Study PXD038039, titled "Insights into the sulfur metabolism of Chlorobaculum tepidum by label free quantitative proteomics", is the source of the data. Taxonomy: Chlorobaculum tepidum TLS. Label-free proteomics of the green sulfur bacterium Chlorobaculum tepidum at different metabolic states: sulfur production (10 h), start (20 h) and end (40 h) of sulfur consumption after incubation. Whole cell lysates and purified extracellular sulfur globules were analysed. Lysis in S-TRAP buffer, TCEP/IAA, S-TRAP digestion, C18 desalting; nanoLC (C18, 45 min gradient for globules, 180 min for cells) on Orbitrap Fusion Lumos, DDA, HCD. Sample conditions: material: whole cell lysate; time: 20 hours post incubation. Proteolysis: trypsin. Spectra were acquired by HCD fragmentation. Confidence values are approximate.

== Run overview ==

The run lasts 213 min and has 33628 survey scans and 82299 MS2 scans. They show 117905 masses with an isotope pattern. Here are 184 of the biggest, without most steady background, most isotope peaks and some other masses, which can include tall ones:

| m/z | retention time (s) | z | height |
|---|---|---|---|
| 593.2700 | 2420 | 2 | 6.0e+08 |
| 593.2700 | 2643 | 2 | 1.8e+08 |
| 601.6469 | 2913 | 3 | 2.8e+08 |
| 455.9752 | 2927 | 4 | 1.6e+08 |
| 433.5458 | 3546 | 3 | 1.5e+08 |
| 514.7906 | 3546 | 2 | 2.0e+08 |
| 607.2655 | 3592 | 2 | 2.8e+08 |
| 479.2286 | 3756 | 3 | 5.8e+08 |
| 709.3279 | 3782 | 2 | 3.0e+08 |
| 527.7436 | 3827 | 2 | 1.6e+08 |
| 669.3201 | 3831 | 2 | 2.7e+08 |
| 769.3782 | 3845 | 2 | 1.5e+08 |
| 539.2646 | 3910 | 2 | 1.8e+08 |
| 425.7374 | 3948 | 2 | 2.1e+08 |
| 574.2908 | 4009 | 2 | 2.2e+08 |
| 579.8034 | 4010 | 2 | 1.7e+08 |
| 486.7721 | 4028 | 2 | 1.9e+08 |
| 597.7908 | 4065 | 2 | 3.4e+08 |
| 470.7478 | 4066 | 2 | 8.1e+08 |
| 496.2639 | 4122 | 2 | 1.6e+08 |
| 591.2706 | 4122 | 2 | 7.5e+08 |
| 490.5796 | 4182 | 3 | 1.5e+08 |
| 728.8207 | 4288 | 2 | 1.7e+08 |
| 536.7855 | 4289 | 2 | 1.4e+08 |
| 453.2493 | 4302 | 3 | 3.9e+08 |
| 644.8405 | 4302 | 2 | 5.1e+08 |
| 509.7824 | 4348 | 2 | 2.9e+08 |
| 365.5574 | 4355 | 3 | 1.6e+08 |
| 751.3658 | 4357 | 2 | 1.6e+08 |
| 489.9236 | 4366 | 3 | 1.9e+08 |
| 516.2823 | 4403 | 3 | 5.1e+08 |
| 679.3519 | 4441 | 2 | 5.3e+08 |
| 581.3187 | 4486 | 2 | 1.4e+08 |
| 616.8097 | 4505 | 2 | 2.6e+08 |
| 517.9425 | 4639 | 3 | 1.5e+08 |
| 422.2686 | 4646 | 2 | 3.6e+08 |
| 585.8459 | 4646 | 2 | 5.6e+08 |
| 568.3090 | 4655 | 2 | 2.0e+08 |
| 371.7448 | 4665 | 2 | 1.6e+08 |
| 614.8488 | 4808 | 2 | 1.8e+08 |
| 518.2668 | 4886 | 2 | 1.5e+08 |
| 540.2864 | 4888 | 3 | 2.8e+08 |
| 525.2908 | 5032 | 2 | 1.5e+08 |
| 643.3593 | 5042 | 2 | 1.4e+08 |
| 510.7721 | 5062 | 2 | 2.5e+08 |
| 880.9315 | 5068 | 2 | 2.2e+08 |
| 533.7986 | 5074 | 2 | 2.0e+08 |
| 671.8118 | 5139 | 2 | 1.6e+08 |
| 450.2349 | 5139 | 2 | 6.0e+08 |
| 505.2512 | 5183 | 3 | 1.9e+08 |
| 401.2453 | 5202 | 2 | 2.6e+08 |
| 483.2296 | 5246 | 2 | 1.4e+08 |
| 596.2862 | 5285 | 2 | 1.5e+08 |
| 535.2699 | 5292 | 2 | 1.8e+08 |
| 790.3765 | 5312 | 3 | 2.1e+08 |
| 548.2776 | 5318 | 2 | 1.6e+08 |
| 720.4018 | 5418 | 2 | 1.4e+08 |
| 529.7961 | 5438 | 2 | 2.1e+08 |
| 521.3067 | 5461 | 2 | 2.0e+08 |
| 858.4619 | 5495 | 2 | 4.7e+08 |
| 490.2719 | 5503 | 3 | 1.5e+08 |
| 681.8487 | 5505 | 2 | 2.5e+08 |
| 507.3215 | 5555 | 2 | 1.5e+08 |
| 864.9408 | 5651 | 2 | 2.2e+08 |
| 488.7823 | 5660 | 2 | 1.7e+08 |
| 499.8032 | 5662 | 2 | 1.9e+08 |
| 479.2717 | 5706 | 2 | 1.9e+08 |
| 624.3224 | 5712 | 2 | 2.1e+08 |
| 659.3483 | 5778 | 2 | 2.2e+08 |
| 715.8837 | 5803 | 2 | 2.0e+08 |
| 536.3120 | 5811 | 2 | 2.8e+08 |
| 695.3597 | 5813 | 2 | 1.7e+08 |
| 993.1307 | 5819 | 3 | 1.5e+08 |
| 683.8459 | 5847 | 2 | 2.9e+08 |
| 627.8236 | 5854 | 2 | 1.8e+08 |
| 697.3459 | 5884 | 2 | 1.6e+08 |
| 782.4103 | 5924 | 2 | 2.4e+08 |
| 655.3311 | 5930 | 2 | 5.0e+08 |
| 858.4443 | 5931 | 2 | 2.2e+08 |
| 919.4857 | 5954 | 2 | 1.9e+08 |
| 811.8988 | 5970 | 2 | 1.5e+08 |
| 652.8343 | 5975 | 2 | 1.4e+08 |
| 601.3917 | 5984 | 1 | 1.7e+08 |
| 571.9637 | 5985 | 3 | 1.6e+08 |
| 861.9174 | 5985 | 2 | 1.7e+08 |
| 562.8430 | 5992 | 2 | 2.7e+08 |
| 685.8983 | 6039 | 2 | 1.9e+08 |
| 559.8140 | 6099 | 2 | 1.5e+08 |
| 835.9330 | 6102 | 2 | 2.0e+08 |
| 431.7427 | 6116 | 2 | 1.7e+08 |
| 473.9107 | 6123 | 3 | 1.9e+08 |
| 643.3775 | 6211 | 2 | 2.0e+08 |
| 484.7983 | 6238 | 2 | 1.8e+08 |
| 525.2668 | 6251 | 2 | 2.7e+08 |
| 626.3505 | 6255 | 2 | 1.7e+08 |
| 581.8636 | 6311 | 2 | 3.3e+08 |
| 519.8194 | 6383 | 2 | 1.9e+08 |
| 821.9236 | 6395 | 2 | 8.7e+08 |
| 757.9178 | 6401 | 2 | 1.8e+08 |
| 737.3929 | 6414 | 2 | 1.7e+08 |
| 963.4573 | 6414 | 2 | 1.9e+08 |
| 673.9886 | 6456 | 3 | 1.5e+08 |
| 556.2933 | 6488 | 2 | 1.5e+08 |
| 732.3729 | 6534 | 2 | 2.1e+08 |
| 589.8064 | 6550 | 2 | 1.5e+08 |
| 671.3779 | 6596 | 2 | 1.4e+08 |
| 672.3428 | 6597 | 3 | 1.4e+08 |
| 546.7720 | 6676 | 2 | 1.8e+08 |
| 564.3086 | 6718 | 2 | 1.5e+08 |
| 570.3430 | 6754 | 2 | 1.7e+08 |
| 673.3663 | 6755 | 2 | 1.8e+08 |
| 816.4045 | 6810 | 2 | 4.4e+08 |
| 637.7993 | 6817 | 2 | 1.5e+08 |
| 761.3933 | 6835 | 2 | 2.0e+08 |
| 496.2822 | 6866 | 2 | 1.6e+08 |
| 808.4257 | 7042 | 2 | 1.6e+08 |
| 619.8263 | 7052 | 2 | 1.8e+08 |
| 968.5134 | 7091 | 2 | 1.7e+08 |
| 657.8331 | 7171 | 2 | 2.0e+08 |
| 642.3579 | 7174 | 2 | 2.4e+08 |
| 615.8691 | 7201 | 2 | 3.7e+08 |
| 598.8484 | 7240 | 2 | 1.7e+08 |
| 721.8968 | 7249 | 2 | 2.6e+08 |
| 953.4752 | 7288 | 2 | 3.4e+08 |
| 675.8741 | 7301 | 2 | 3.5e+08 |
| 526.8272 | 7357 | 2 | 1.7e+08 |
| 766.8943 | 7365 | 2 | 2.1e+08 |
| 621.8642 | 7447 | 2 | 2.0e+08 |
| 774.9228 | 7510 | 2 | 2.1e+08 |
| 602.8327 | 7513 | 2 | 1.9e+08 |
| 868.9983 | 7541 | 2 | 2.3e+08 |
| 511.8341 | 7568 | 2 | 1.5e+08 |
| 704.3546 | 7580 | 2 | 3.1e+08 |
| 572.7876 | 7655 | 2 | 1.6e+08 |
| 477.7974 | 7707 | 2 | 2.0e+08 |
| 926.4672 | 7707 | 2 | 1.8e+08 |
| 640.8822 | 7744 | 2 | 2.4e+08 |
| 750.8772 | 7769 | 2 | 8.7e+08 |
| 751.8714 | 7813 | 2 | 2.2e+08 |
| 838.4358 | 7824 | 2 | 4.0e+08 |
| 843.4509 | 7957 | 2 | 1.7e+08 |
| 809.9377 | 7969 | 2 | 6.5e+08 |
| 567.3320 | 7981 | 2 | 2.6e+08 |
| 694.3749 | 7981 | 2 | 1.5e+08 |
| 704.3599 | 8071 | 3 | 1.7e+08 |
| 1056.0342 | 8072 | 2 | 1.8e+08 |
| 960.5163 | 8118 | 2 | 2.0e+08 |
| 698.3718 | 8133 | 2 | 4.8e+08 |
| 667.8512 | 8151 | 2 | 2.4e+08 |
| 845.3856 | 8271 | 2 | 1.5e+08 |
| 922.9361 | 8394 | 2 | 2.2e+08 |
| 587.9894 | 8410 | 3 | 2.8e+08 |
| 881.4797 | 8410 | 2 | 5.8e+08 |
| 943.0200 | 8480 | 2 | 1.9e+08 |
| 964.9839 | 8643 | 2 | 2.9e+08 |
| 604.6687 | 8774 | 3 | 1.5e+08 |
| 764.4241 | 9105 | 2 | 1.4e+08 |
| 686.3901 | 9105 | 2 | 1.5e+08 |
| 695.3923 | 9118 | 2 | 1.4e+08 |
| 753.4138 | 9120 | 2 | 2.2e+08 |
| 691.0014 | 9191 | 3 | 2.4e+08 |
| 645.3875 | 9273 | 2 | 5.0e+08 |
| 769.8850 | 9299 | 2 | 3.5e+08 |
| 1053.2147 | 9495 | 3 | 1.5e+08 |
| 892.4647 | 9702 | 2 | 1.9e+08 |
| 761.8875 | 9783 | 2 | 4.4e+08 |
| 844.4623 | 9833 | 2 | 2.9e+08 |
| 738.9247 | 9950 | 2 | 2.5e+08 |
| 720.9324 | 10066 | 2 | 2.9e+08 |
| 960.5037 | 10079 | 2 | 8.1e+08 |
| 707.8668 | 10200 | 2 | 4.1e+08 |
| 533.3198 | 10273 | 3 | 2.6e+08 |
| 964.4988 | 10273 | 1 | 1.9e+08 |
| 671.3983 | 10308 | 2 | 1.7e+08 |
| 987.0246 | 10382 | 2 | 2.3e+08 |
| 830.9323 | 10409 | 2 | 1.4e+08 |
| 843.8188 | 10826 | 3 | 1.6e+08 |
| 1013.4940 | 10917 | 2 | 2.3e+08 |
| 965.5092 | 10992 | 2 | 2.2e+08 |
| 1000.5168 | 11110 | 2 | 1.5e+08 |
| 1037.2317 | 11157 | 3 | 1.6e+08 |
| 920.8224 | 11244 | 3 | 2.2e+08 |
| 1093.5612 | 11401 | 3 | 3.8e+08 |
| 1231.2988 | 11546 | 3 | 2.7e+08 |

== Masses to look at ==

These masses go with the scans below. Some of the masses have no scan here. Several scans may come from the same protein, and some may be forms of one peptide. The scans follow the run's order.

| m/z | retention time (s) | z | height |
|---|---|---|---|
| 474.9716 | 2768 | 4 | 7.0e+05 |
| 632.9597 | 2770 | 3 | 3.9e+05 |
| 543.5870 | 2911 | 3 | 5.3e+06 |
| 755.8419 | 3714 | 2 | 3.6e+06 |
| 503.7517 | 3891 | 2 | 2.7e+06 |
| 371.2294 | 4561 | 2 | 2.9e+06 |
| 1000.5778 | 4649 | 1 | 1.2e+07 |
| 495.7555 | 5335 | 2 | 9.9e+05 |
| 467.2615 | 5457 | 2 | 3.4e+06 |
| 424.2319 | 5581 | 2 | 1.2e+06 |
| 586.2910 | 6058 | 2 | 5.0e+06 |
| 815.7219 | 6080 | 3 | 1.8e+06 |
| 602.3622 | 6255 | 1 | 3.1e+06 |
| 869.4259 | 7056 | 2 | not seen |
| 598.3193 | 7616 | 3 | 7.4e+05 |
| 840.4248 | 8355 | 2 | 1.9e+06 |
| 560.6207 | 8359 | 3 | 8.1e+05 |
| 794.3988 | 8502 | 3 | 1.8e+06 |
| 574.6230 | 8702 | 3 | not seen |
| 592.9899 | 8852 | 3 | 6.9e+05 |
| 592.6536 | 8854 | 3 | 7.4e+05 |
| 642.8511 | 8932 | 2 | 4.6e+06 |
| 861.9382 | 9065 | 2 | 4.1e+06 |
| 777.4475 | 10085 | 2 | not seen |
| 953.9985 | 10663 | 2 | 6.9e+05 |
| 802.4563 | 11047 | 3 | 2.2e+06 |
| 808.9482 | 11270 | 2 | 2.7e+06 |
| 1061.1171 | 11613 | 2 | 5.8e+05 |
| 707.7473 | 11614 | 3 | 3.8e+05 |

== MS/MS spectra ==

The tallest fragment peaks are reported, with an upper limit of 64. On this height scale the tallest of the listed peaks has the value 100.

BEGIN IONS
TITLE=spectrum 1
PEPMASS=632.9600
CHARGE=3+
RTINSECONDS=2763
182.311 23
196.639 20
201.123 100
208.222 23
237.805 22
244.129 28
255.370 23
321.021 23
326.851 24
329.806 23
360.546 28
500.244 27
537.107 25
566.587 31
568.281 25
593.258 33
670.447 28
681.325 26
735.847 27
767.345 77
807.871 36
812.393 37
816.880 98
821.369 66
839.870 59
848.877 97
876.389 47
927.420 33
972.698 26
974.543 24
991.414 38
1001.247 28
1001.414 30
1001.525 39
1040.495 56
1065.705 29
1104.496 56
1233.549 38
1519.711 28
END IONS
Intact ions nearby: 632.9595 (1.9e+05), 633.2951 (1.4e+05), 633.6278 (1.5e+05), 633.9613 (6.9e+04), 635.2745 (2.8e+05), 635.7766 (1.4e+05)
Putative IDs:
1) TVYGDKEIDTM(ox)QESHK, 0.99
Protein: Hydrogenase/sulfur reductase, delta subunit (hydD, Q8KB96)
Fragment ions: y4 = 500.244, y7 = 876.389, y8 = 991.414, y9 = 1104.496, y10 = 1233.549, y11^2 = 681.325, y13^2 = 767.345, y14^2 = 848.877, b2 = 201.123, y7-CH4SO = 812.393, y8-CH4SO = 927.420, y9-CH4SO = 1040.495, y14-CH4SO^2 = 816.880, y14-H2O^2 = 839.870

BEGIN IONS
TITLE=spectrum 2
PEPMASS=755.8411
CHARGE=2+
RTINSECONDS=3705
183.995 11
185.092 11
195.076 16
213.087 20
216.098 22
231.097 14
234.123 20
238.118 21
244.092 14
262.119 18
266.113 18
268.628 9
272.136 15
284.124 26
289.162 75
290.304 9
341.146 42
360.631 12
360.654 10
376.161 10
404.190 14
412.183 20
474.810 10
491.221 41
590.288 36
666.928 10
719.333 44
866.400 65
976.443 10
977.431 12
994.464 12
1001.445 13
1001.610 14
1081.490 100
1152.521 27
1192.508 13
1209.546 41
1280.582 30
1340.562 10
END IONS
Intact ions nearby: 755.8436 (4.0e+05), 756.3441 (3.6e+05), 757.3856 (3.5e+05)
Putative IDs:
1) ETAGASQFEVSDNR, 0.99
Protein: ThiH protein (thiH, Q8KEJ2)
Fragment ions: y2 = 289.162, y3 = 404.190, y4 = 491.221, y5 = 590.288, y6 = 719.333, y7 = 866.400, y8 = 994.464, y9 = 1081.490, y10 = 1152.521, y11 = 1209.546, y12 = 1280.582, b2 = 231.097, y2-NH3 = 272.136, y8-H2O = 976.443, y8-NH3 = 977.431, b2-H2O = 213.087, b3-H2O = 284.124, b4-H2O = 341.146, b5-H2O = 412.183, int(SQ) = 216.098

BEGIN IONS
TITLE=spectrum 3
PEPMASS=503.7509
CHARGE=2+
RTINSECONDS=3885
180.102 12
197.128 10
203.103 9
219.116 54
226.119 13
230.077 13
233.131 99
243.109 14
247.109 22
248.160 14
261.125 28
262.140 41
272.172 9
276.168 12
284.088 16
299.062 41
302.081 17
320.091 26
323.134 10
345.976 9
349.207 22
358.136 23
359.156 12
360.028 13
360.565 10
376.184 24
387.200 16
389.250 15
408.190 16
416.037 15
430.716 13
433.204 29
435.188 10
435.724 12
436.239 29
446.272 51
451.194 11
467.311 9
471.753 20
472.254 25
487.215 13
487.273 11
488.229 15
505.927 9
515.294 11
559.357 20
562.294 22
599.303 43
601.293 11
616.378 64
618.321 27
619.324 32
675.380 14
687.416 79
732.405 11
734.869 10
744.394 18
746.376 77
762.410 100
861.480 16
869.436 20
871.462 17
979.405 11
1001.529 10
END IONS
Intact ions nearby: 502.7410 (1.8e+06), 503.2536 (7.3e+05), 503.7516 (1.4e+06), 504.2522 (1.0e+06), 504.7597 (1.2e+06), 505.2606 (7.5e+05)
Putative IDs:
1) DGM(ox)AGLGITR, 0.99
Protein: ThiH protein (thiH, Q8KEJ2)
Fragment ions: y2 = 276.168, y3 = 389.250, y4 = 446.272, y5 = 559.357, y6 = 616.378, y7 = 687.416, b3 = 320.091, b3-H2O = 302.081, p-CH4SO^2 = 471.753

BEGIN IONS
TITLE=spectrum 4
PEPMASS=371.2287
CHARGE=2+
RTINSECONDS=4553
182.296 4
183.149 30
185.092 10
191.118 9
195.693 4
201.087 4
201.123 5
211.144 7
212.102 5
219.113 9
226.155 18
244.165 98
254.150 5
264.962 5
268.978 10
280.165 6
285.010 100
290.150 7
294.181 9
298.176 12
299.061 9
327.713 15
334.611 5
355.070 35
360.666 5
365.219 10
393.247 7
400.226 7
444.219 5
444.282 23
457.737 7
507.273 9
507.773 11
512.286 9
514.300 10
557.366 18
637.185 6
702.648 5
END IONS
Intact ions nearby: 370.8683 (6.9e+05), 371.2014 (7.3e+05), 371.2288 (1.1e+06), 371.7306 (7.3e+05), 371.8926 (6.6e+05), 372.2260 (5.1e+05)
Putative IDs:
1) SPISLPK, 0.95
Protein: Hydrogenase/sulfur reductase, delta subunit (hydD, Q8KB96)
Fragment ions: y2 = 244.165, y4 = 444.282, y5 = 557.366, y6^2 = 327.713, b2 = 185.092, b3 = 298.176, y2-H2O = 226.155, b3-H2O = 280.165

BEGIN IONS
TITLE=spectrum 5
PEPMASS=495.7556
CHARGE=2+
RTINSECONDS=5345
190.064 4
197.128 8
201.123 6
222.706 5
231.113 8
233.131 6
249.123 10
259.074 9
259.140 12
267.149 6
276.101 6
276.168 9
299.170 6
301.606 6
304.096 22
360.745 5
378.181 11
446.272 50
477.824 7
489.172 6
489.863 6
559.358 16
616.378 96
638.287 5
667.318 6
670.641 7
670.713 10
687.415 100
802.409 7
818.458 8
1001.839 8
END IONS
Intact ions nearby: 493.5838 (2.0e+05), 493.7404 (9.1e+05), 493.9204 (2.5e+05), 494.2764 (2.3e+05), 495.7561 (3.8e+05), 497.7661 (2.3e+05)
Against scan 3, this peptide measures about 15.99 Da lighter. Shared peaks include scan 3's y2, y4, y5, y6 and y7. Moved by the same mass: scan 3's b3 to 304.096.
Putative IDs:
1) DGMAGLGITR, 0.99
Protein: ThiH protein (thiH, Q8KEJ2)
Fragment ions: y2 = 276.168, y4 = 446.272, y5 = 559.358, y6 = 616.378, y7 = 687.415, y8 = 818.458, b3 = 304.096, y2-NH3 = 259.140, a3 = 276.101, int(AGLG) = 299.170

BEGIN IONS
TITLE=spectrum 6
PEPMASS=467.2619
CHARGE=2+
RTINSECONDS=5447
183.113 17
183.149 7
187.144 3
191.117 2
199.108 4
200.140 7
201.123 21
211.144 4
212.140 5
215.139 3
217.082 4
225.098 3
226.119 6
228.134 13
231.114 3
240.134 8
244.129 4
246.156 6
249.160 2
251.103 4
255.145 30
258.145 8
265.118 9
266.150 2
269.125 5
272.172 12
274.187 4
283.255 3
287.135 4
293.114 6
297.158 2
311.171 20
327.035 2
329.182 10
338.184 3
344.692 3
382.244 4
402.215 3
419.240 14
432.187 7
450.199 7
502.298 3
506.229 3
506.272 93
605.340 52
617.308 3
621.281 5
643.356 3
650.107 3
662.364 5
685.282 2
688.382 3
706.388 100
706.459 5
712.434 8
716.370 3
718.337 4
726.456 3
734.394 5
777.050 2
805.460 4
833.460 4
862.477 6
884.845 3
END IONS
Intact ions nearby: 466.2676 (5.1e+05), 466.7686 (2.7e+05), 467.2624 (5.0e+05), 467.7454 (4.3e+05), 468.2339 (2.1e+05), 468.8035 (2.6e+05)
Putative IDs:
1) AGVTVSFPR, 0.99
Protein: ThiH protein (thiH, Q8KEJ2)
Fragment ions: y2 = 272.172, y3 = 419.240, y4 = 506.272, y5 = 605.340, y6 = 706.388, y7 = 805.460, y8 = 862.477, b3 = 228.134, b4 = 329.182, y2-NH3 = 255.145, y3-NH3 = 402.215, y6-H2O = 688.382, y6-H2O^2 = 344.692, b4-H2O = 311.171, a3 = 200.140, int(VT-H2O) = 183.113, int(VT) = 201.123, int(GVT-H2O) = 240.134, int(GVT) = 258.145

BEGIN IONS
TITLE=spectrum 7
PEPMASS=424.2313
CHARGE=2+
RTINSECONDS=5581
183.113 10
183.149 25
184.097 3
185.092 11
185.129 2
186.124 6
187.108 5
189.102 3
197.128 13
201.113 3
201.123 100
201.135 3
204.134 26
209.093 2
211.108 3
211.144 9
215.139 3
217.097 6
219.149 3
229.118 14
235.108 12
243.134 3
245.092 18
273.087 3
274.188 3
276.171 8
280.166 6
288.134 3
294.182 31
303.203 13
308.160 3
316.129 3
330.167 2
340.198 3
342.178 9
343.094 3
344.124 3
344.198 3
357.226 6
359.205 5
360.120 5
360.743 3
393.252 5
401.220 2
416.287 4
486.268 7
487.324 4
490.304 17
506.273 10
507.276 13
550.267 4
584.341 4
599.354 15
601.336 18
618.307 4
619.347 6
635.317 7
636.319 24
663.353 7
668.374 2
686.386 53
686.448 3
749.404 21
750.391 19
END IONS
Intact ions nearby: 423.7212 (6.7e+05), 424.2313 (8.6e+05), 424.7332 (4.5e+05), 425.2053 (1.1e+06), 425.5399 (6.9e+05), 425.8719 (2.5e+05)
Putative IDs:
1) DLEPVFK, 0.70
2) none of these, 0.30
Protein: ThiH protein (thiH, Q8KEJ2), if the peptide is right
Fragment ions: y2 = 294.182, y3 = 393.252, y4 = 490.304, y5 = 619.347, b2 = 229.118, y2-H2O = 276.171, y5-H2O = 601.336, b2-H2O = 211.108, a2 = 201.123, a3 = 330.167, int(PVF) = 344.198

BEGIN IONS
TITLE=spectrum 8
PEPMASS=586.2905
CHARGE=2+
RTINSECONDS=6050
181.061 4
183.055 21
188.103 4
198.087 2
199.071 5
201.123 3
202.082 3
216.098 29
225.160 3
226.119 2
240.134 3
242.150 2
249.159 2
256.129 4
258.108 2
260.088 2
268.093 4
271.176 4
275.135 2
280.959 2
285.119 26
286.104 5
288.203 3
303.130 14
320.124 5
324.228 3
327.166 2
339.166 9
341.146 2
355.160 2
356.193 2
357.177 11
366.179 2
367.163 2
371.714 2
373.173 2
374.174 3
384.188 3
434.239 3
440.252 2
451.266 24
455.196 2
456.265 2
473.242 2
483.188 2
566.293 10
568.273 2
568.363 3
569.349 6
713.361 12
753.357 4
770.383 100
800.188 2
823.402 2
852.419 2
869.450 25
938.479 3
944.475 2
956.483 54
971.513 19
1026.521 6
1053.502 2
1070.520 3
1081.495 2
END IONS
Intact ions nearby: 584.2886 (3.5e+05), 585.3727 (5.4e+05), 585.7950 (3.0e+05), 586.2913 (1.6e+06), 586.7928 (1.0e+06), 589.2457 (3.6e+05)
Putative IDs:
1) TNSVGFDYLR, 0.99
Protein: ThiH protein (thiH, Q8KEJ2)
Fragment ions: y2 = 288.203, y3 = 451.266, y4 = 566.293, y5 = 713.361, y6 = 770.383, y7 = 869.450, y8 = 956.483, y9 = 1070.520, b2 = 216.098, b3 = 303.130, y2-NH3 = 271.176, y3-NH3 = 434.239, y6-NH3 = 753.357, y7-NH3 = 852.419, y8-H2O = 938.479, y9-NH3 = 1053.502, b2-H2O = 198.087, b2-NH3 = 199.071, b3-H2O = 285.119, b3-NH3 = 286.104, b4-H2O = 384.188, a2 = 188.103, a3 = 275.135, int(NS) = 202.082, int(GFD) = 320.124, int(GFDY) = 483.188

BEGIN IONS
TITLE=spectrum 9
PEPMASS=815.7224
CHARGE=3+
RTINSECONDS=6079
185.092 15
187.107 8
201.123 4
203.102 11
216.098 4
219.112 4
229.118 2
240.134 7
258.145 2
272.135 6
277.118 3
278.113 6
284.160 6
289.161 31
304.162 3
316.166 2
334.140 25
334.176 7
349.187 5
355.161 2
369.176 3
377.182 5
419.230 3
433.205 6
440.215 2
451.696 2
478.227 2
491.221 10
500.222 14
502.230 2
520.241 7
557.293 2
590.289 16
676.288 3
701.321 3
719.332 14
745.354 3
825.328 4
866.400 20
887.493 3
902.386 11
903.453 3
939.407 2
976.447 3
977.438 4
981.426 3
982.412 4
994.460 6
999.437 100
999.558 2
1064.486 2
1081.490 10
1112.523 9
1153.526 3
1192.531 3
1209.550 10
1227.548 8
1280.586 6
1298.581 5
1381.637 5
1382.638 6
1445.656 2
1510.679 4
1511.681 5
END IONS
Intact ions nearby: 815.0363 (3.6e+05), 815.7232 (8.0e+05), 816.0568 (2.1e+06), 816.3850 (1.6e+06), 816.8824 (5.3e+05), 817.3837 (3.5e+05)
Compared with scan 2, this peptide measures about 934.48 Da heavier. Shared peaks include that scan's y4, y5, y6, y7, y8, y9, y11 and y12.
Putative IDs:
1) TTVGGYVEKETAGASQFEVSDNR, 0.99
Protein: ThiH protein (thiH, Q8KEJ2)
Fragment ions: y2 = 289.161, y4 = 491.221, y5 = 590.289, y6 = 719.332, y7 = 866.400, y8 = 994.460, y9 = 1081.490, y11 = 1209.550, y12 = 1280.586, y13 = 1381.637, y14 = 1510.679, b2 = 203.102, y2-NH3 = 272.135, y6-H2O = 701.321, y8-H2O = 976.447, y8-NH3 = 977.438, y11-NH3 = 1192.531, b2-H2O = 185.092, b3-H2O = 284.160, int(GAS) = 216.098, int(TVG-H2O) = 240.134, int(TVG) = 258.145, int(GGY) = 278.113, int(VGGY) = 377.182, y13 isotope = 1382.638, y14 isotope = 1511.681
Probably mixed in: SVFADIPPEQDEER/2 at m/z 816.38, with b2 = 187.107, y2 = 304.162, b3 = 334.176, y3 = 433.205, b5 = 520.241, y5 = 676.288, y7 = 902.386, y8 = 999.437, y9 = 1112.523, y10 = 1227.548, y11 = 1298.581, y12 = 1445.656

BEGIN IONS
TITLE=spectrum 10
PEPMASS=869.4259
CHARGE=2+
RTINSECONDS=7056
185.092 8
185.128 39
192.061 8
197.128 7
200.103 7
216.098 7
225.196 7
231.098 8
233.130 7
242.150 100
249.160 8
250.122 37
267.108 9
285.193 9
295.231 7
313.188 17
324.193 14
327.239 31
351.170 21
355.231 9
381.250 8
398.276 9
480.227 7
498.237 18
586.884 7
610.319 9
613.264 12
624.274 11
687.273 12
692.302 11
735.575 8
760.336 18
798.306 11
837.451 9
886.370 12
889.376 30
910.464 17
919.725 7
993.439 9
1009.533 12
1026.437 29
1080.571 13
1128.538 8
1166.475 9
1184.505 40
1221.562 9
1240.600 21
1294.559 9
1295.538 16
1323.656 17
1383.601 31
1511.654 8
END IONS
Putative IDs:
1) GLPM(ox)NEAVAEAISYTR, 0.90
Protein: hydroxymethylpyrimidine kinase (thiD, Q8KD78)
Fragment ions: y8 = 910.464, y9 = 1009.533, y10 = 1080.571, y12 = 1323.656

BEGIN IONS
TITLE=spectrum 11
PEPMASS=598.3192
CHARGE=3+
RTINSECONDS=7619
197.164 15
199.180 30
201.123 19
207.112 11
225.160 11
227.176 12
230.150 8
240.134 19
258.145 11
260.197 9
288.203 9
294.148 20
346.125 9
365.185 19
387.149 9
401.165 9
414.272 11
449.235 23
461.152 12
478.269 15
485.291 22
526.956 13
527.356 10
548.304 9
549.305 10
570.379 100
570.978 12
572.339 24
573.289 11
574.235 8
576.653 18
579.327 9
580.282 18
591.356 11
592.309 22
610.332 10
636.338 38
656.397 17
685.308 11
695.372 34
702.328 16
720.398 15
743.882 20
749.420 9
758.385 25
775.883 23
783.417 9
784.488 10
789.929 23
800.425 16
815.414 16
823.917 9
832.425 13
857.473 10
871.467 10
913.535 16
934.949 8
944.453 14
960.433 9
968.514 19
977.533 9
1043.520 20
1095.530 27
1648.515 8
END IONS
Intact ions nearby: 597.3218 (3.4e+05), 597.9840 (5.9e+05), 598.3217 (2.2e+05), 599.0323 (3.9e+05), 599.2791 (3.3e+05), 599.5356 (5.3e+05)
Putative IDs:
1) KLDTDEIEKELLAM(ox)K with an M+1 precursor, 0.99
Protein: ThiH protein (thiH, Q8KEJ2)
Fragment ions: y2 = 294.148, y3 = 365.185, y4 = 478.269, y5 = 591.356, y6 = 720.398, y8 = 977.533, y10^2 = 610.332, y13^2 = 775.883, y14^2 = 832.425, b5 = 573.289, b6 = 702.328, b7 = 815.414, b8 = 944.453, y2-CH4SO = 230.150, y4-CH4SO = 414.272, y5-CH4SO = 527.356, y6-CH4SO = 656.397, y7-CH4SO = 784.488, y8-CH4SO = 913.535, y13-CH4SO^2 = 743.882, y14-CH4SO^2 = 800.425, y14-NH3^2 = 823.917, b2-NH3 = 225.160, b6-NH3 = 685.308, p-CH4SO^3 = 576.653, p-NH3^3 = 592.309, int(TDE) = 346.125, int(DTDE) = 461.152

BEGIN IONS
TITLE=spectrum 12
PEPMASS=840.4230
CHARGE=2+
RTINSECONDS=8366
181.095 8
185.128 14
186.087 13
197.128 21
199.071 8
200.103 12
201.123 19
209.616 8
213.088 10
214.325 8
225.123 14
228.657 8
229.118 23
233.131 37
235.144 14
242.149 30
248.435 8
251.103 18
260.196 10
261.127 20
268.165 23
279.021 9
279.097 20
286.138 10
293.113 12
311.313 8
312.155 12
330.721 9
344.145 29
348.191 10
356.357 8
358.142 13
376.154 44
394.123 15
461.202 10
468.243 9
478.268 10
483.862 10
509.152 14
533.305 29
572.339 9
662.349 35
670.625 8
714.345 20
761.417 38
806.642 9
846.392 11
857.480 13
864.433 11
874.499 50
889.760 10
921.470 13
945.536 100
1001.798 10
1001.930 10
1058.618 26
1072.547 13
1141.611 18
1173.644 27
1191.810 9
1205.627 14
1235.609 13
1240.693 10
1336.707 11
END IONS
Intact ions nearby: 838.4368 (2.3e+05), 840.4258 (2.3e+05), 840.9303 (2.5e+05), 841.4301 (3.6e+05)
Putative IDs:
1) LDDYDIALVEGSITR, 0.90
Protein: Hydrogenase/sulfur reductase, delta subunit (hydD, Q8KB96)
Fragment ions: y5 = 533.305, y6 = 662.349, y7 = 761.417, y8 = 874.499, y9 = 945.536, y10 = 1058.618, y11 = 1173.644, y12 = 1336.707, b2 = 229.118, b3 = 344.145, y8-NH3 = 857.480, a2 = 201.123, int(VEG) = 286.138, int(DDY) = 394.123, int(DDYD) = 509.152

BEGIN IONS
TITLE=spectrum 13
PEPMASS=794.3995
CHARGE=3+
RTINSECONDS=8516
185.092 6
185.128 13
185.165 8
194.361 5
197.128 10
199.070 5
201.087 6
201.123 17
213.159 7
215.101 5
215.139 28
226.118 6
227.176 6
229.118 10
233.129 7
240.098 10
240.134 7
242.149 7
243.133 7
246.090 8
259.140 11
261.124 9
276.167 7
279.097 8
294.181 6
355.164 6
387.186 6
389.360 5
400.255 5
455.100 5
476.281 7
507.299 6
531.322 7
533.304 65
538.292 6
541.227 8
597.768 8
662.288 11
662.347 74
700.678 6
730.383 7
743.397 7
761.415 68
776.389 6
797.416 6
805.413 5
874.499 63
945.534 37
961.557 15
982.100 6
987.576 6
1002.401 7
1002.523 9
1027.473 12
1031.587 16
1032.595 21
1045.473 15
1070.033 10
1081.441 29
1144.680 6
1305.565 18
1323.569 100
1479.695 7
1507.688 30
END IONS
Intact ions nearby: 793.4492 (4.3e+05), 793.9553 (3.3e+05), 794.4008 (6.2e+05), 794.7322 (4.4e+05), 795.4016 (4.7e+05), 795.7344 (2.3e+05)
Against scan 12, this peptide measures about 701.35 Da heavier. The peaks in common include scan 12's y5, y6, y7, y8 and y9. Moved by the same mass: scan 12's b3 to 1045.473 (b9 here).
Putative IDs:
1) EISSERLDDYDIALVEGSITR, 0.99
Protein: Hydrogenase/sulfur reductase, delta subunit (hydD, Q8KB96)
Fragment ions: y2 = 276.167, y4 = 476.281, y5 = 533.304, y6 = 662.347, y7 = 761.415, y8 = 874.499, y9 = 945.534, y19^2 = 1070.033, b2 = 243.133, b9 = 1045.473, b11 = 1323.569, b11^2 = 662.288, b13 = 1507.688, y2-NH3 = 259.140, y7-H2O = 743.397, b7-H2O = 797.416, b9-H2O = 1027.473, b11-H2O = 1305.565, a2 = 215.139, a13 = 1479.695, int(IA) = 185.128, int(LV-CO) = 185.165, int(IS) = 201.123, int(LV) = 213.159, int(LD) = 229.118, int(DY) = 279.097, int(EGSI) = 387.186

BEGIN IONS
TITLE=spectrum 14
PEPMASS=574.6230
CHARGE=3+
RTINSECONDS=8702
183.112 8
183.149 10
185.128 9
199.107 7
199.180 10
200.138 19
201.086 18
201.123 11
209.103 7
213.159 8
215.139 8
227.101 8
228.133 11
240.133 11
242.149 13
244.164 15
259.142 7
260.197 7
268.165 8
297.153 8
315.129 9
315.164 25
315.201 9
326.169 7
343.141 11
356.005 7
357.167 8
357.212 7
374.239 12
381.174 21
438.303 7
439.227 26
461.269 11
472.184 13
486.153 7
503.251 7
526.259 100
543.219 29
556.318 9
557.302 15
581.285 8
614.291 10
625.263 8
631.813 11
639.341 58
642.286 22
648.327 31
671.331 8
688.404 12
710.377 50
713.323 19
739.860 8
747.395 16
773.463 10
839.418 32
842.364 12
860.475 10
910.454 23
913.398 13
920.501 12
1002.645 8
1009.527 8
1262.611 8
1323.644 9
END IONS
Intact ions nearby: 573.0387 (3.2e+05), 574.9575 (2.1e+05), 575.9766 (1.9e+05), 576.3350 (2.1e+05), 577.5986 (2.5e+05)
Relative to scan 10, the neutral mass is about 15.99 Da lighter. The peaks in common include that scan's y8, y9 and y12.
Putative IDs:
1) GLPMNEAVAEAISYTR, 0.99
Protein: hydroxymethylpyrimidine kinase (thiD, Q8KD78)
Fragment ions: y3 = 439.227, y4 = 526.259, y5 = 639.341, y6 = 710.377, y7 = 839.418, y8 = 910.454, y9 = 1009.527, y12 = 1323.644, b3 = 268.165, b6 = 642.286, b7 = 713.323, y2-NH3 = 259.142, b6-NH3 = 625.263, a6 = 614.291, int(AVA) = 242.149, int(NEA) = 315.129, int(PMN) = 343.141, int(PMNE) = 472.184, int(PMNEA) = 543.219
Probably mixed in: EKVLKPLLLTGDELVSEKER/4 at m/z 574.83, with b3 = 357.212, y5 = 648.327, y6 = 747.395, y7 = 860.475, y11 = 1262.611

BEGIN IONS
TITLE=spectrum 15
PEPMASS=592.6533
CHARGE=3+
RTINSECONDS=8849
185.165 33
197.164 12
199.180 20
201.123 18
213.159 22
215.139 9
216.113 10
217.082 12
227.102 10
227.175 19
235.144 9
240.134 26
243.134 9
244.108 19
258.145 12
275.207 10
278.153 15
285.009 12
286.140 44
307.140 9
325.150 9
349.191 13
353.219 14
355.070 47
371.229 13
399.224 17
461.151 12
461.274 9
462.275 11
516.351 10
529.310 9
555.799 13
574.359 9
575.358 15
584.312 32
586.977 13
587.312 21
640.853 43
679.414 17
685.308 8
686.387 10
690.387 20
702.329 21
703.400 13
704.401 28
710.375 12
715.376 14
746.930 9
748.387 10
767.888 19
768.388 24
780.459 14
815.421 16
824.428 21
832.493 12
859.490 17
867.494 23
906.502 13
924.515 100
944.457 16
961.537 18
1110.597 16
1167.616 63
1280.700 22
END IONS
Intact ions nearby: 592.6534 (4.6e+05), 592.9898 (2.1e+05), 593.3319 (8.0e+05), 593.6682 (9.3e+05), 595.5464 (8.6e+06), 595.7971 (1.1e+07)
Putative IDs:
1) KLDTDEIEKELLAMK, 0.99
Protein: ThiH protein (thiH, Q8KEJ2)
Fragment ions: y2 = 278.153, y3 = 349.191, y4 = 462.275, y5 = 575.358, y6 = 704.401, y7 = 832.493, y8 = 961.537, y12^2 = 710.375, y13^2 = 767.888, y14^2 = 824.428, b6 = 702.329, b7 = 815.421, b8 = 944.457, y6-H2O = 686.387, b6-NH3 = 685.308, p-NH3^3 = 586.977, int(IEK-H2O) = 353.219, int(IEK) = 371.229, int(DTDE) = 461.151, p-NH3^3 isotope = 587.312, y13^2 isotope = 768.388
Probably mixed in: GDLLVLGWGSTYGAIKK/3 at m/z 593.33, with y2 = 275.207, b3 = 286.140, b4 = 399.224, y5 = 516.351, y6 = 679.414, y7 = 780.459, y8 = 867.494, y9 = 924.515, y10 = 1110.597, y11 = 1167.616, y12 = 1280.700

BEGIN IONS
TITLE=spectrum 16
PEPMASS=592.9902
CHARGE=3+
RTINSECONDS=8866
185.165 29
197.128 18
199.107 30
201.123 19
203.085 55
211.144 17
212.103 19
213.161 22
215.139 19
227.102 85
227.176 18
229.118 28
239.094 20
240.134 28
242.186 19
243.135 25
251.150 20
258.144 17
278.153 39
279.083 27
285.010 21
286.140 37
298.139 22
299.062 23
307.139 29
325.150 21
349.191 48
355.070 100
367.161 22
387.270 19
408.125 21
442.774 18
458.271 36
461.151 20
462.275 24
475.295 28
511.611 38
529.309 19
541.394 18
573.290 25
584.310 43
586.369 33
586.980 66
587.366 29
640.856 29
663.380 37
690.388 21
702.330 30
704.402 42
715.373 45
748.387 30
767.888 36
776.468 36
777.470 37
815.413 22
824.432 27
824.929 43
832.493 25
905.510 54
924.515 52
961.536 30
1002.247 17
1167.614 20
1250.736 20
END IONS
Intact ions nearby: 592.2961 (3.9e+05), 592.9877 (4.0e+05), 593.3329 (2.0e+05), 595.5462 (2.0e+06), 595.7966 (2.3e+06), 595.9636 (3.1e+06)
Putative IDs:
1) KLDTDEIEKELLAMK with an M+1 precursor, 0.99
Protein: ThiH protein (thiH, Q8KEJ2)
Fragment ions: y2 = 278.153, y3 = 349.191, y4 = 462.275, y6 = 704.402, y7 = 832.493, y8 = 961.536, y13^2 = 767.888, y14^2 = 824.432, b2 = 242.186, b5 = 573.290, b6 = 702.330, b7 = 815.413, p-NH3^3 = 586.980, int(DTDE) = 461.151, y14^2 isotope = 824.929

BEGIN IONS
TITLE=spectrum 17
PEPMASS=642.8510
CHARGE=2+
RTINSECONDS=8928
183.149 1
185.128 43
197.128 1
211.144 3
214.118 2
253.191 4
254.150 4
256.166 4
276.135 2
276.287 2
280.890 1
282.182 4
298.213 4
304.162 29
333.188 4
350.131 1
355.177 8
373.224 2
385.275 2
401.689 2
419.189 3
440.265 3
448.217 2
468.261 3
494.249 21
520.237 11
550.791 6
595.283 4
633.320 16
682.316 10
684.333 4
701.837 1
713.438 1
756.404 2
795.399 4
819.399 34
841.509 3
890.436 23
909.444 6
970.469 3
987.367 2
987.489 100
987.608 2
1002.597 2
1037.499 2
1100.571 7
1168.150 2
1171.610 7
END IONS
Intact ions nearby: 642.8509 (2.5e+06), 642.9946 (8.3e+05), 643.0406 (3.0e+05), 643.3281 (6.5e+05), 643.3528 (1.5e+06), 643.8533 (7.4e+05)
Putative IDs:
1) IALPAWLTDER, 0.99
Protein: ThiH protein (thiH, Q8KEJ2)
Fragment ions: y2 = 304.162, y3 = 419.189, y4 = 520.237, y5 = 633.320, y6 = 819.399, y7 = 890.436, y8 = 987.489, y8^2 = 494.249, y9 = 1100.571, y9^2 = 550.791, y10 = 1171.610, b2 = 185.128, b3 = 298.213, y6-NH3^2 = 401.689, y8-NH3 = 970.469, int(LP-CO) = 183.149, int(LP) = 211.144, int(ALP) = 282.182, int(PAW) = 355.177, int(LPAW) = 468.261, int(PAWLTD) = 684.333

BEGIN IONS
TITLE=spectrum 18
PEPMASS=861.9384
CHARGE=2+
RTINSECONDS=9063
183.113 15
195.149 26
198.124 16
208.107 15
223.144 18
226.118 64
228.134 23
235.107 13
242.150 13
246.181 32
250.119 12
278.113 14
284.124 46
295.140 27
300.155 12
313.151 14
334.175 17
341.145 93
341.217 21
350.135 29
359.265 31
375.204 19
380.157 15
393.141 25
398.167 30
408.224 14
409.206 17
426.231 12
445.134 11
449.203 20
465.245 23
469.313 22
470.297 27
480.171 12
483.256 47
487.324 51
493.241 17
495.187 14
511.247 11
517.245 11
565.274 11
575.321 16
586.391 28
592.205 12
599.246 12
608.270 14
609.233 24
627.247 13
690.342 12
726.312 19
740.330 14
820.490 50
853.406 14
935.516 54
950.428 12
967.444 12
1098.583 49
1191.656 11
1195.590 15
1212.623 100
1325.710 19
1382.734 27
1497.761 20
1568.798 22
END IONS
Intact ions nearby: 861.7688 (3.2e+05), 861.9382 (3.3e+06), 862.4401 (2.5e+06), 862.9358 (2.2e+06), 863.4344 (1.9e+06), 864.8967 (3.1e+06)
Putative IDs:
1) GPADGINYDSFVQLVK, 0.99
Protein: Hydrogenase/sulfur reductase, delta subunit (hydD, Q8KB96)
Fragment ions: y2 = 246.181, y3 = 359.265, y4 = 487.324, y5 = 586.391, y7 = 820.490, y8 = 935.516, y9 = 1098.583, y10 = 1212.623, y11 = 1325.710, y12 = 1382.734, y13 = 1497.761, y14 = 1568.798, b3 = 226.118, b4 = 341.145, b5 = 398.167, b6 = 511.247, y4-H2O = 469.313, y4-NH3 = 470.297, y10-NH3 = 1195.590, b3-H2O = 208.107, b5-H2O = 380.157, b6-H2O = 493.241, b7-NH3 = 608.270, a3 = 198.124, a4 = 313.151, a6 = 483.256, int(IN) = 228.134, int(SF) = 235.107, int(QL) = 242.150, int(NY-CO) = 250.119, int(NY) = 278.113, int(PAD) = 284.124, int(SFV) = 334.175, int(VQL) = 341.217, int(DSF) = 350.135, int(FVQ) = 375.204, int(NYD) = 393.141, int(DSFV) = 449.203, int(NYDS) = 480.171

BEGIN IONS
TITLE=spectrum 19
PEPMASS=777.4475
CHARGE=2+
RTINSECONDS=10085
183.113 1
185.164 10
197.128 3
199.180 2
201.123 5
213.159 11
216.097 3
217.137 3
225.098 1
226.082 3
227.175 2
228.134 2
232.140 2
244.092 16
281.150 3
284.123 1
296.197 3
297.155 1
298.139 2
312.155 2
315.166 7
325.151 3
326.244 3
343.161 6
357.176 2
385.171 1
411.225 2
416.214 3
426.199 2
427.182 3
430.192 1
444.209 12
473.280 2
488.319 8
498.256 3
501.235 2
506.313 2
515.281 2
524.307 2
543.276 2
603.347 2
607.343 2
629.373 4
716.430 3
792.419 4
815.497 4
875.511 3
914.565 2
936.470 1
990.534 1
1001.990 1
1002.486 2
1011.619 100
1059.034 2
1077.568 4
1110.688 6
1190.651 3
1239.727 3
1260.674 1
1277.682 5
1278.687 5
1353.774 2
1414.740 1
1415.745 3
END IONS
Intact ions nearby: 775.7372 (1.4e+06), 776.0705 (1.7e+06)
Putative IDs:
1) SLNEVPVVLDTVLR, 0.99
Protein: hydroxymethylpyrimidine kinase (thiD, Q8KD78)
Fragment ions: y4 = 488.319, y5 = 603.347, y6 = 716.430, y7 = 815.497, y8 = 914.565, y9 = 1011.619, y9^2 = 506.313, y10 = 1110.688, y11 = 1239.727, y12 = 1353.774, b2 = 201.123, b3 = 315.166, b4 = 444.209, b5 = 543.276, b2-H2O = 183.113, b3-H2O = 297.155, b3-NH3 = 298.139, b4-H2O = 426.199, b4-NH3 = 427.182, a4 = 416.214, a5 = 515.281, int(VP) = 197.128, int(NE-CO) = 216.097, int(NE-H2O) = 226.082, int(LN) = 228.134, int(NE) = 244.092, int(VPV) = 296.197, int(NEV-H2O) = 325.151, int(NEV) = 343.161, int(LNE) = 357.176, int(PVVLD) = 524.307
Probably mixed in: VLIMSSDPAHSLSDVFGVQIGR/3 at m/z 776.74, with b2 = 213.159, y2 = 232.140, b3 = 326.244, y4 = 473.280, y6 = 629.373, y8 = 875.511, y9 = 990.534, y10 = 1077.568, y11 = 1190.651, y12 = 1277.682, y13 = 1414.740

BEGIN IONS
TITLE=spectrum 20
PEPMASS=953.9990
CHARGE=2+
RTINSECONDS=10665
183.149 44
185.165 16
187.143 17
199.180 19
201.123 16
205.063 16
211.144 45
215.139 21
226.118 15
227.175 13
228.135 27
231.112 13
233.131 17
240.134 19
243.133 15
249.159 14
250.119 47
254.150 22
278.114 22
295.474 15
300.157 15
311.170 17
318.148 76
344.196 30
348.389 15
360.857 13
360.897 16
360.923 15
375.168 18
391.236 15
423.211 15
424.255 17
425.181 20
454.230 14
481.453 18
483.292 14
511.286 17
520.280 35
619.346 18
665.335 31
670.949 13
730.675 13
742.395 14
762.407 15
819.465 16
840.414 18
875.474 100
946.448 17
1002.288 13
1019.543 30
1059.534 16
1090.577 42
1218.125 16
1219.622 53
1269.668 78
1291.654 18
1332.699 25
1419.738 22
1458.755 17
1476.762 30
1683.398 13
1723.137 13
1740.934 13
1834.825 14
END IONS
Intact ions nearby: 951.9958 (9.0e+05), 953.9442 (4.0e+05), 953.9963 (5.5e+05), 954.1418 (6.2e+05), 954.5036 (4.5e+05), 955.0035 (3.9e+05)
Putative IDs:
1) IGM(ox)LGSLEAAETVVELMK, 0.99
Protein: hydroxymethylpyrimidine kinase (thiD, Q8KD78)
Fragment ions: y3 = 391.236, y4 = 520.280, y5 = 619.346, y7 = 819.465, y9 = 1019.543, y10 = 1090.577, y11 = 1219.622, y12 = 1332.699, y13 = 1419.738, y14 = 1476.762, b3 = 318.148, y14-H2O = 1458.755, b3-CH4SO = 254.150, b5-CH4SO = 424.255, b6-CH4SO = 511.286, int(GM(ox)LG) = 375.168

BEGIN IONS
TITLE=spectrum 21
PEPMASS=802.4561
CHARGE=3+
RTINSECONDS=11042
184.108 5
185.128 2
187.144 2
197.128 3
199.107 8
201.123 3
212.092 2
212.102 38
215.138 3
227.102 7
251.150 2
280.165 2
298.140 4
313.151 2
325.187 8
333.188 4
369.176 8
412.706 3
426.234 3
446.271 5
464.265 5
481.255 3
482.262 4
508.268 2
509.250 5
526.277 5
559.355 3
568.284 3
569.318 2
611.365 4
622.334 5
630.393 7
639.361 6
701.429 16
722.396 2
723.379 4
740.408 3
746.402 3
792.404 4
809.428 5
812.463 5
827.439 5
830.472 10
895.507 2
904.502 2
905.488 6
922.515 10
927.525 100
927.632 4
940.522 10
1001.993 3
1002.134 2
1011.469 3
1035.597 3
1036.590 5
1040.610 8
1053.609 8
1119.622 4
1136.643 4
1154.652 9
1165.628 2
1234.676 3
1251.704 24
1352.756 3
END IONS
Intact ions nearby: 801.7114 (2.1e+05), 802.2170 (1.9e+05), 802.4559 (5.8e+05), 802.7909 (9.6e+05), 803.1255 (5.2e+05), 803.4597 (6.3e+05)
Putative IDs:
1) QLFHLTSLITPNLPEAAILTGR, 0.99
Protein: hydroxymethylpyrimidine kinase (thiD, Q8KD78)
Fragment ions: y3 = 333.188, y4 = 446.271, y5 = 559.355, y6 = 630.393, y7 = 701.429, y8 = 830.472, y9 = 927.525, y9^2 = 464.265, y10 = 1040.610, y13 = 1352.756, b4 = 526.277, b5 = 639.361, b6 = 740.408, b7 = 827.439, b8 = 940.522, b9 = 1053.609, b10 = 1154.652, b11 = 1251.704, y8-H2O = 812.463, b4-H2O = 508.268, b4-NH3 = 509.250, b5-NH3 = 622.334, b6-H2O = 722.396, b6-NH3 = 723.379, b7-H2O = 809.428, b8-H2O = 922.515, b9-H2O = 1035.597, b9-NH3 = 1036.590, b10-H2O = 1136.643, b10-NH3^2 = 569.318, b11-NH3 = 1234.676, a5 = 611.365, int(PN-CO) = 184.108, int(AI) = 185.128, int(LT-CO) = 187.144, int(LT-H2O) = 197.128, int(TP) = 199.107, int(SL) = 201.123, int(PN) = 212.102, int(LT) = 215.138, int(PE) = 227.102, int(HL) = 251.150, int(PEA) = 298.140, int(TPN) = 313.151, int(PNL) = 325.187, int(PEAA) = 369.176, int(ITPN) = 426.234, int(PEAAI) = 482.262

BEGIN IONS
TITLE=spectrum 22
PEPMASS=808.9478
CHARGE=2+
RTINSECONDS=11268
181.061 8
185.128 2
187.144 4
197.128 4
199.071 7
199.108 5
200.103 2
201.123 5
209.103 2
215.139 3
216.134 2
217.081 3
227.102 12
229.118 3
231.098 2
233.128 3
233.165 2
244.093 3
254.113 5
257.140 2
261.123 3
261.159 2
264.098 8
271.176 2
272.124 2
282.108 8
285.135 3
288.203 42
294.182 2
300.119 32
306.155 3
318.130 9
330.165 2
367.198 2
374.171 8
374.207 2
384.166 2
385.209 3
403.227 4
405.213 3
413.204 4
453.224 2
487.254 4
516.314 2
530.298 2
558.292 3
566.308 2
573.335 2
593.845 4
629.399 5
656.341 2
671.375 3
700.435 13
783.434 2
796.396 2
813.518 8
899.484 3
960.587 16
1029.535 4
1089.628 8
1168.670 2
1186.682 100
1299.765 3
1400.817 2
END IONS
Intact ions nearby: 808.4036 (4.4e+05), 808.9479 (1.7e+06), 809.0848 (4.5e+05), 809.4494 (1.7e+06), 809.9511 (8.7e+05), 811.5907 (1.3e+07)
Putative IDs:
1) ESTLPEFLALLDIR, 0.99
Protein: Hydrogenase/sulfur reductase, delta subunit (hydD, Q8KB96)
Fragment ions: y2 = 288.203, y3 = 403.227, y4 = 516.314, y5 = 629.399, y6 = 700.435, y7 = 813.518, y8 = 960.587, y9 = 1089.628, y10 = 1186.682, y10^2 = 593.845, y11 = 1299.765, y12 = 1400.817, b2 = 217.081, b3 = 318.130, y2-NH3 = 271.176, y10-H2O = 1168.670, b2-H2O = 199.071, b3-H2O = 300.119, b4-H2O = 413.204, int(LA) = 185.128, int(TL-CO) = 187.144, int(TL-H2O) = 197.128, int(PE-CO) = 199.108, int(LD-CO) = 201.123, int(TL) = 215.139, int(PE) = 227.102, int(LD) = 229.118, int(FL-CO) = 233.165, int(FL) = 261.159, int(PEF) = 374.171, int(LPEF) = 487.254, int(PEFLA) = 558.292, int(PEFLAL) = 671.375

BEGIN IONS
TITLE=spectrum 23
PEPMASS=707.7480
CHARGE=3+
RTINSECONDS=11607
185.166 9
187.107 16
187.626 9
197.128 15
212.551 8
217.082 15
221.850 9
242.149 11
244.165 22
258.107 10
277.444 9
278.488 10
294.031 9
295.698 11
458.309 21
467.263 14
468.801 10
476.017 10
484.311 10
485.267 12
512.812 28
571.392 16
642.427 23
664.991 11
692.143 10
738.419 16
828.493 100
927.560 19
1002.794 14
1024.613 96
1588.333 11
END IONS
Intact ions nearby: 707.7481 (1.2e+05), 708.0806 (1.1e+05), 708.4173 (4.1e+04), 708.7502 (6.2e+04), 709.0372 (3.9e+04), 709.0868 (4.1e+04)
Putative IDs:
1) SVGIGALLGLSEPVGEALAVLR, 0.90
Protein: ThiH protein (thiH, Q8KEJ2)
Fragment ions: y4 = 458.309, y5 = 571.392, y6 = 642.427, y8 = 828.493, y9 = 927.560, y10 = 1024.613, y10^2 = 512.812, b2 = 187.107, b6 = 485.267, b6-H2O = 467.263, int(PV) = 197.128, int(SE) = 217.082, int(IGA) = 242.149, int(GEA) = 258.107

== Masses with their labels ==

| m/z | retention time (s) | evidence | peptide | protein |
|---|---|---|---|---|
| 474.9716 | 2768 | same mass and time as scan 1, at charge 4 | TVYGDKEIDTM(ox)QESHK | hydD |
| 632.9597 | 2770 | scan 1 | TVYGDKEIDTM(ox)QESHK | hydD |
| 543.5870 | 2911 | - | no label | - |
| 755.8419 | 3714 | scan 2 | ETAGASQFEVSDNR | thiH |
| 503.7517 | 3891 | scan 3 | DGM(ox)AGLGITR | thiH |
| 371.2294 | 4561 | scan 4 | SPISLPK | hydD |
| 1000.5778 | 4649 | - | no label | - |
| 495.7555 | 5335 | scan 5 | DGMAGLGITR | thiH |
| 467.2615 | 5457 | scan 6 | AGVTVSFPR | thiH |
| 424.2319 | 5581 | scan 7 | DLEPVFK (uncertain) | thiH, if the peptide is right |
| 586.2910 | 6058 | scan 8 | TNSVGFDYLR | thiH |
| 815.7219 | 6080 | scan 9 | TTVGGYVEKETAGASQFEVSDNR | thiH |
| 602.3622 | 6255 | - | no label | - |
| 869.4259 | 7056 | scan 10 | GLPM(ox)NEAVAEAISYTR | thiD |
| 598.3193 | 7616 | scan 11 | KLDTDEIEKELLAM(ox)K with an M+1 precursor | thiH |
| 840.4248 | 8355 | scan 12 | LDDYDIALVEGSITR | hydD |
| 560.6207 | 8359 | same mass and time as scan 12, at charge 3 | LDDYDIALVEGSITR | hydD |
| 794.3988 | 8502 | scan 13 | EISSERLDDYDIALVEGSITR | hydD |
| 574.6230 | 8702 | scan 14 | GLPMNEAVAEAISYTR | thiD |
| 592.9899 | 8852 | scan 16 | KLDTDEIEKELLAMK with an M+1 precursor | thiH |
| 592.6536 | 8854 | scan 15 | KLDTDEIEKELLAMK | thiH |
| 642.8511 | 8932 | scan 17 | IALPAWLTDER | thiH |
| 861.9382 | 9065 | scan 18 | GPADGINYDSFVQLVK | hydD |
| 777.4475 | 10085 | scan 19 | SLNEVPVVLDTVLR | thiD |
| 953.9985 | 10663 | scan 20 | IGM(ox)LGSLEAAETVVELMK | thiD |
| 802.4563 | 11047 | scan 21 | QLFHLTSLITPNLPEAAILTGR | thiD |
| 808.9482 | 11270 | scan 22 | ESTLPEFLALLDIR | hydD |
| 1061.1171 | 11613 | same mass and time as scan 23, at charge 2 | SVGIGALLGLSEPVGEALAVLR | thiH |
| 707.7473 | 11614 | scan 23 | SVGIGALLGLSEPVGEALAVLR | thiH |

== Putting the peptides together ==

- Scans 1, 4, 12, 13, 18 and 22: 6 peptides of Hydrogenase/sulfur reductase, delta subunit (hydD, Q8KB96). These scans cover residues 32-45, 49-69, 113-128, 160-166 and 213-228 of its 255 residues.
- Scans 2, 3, 5, 6, 8, 9, 11, 15, 16, 17 and 23: 8 peptides of ThiH protein (thiH, Q8KEJ2). These scans cover residues 2-12, 79-93, 108-117, 194-215, 227-235, 282-291 and 298-320 of its 355 residues. Scan 7 may belong here too.
- Scans 10, 14, 19, 20 and 21: 4 peptides of hydroxymethylpyrimidine kinase (thiD, Q8KD78). These scans cover residues 80-111, 129-150 and 228-243 of its 277 residues.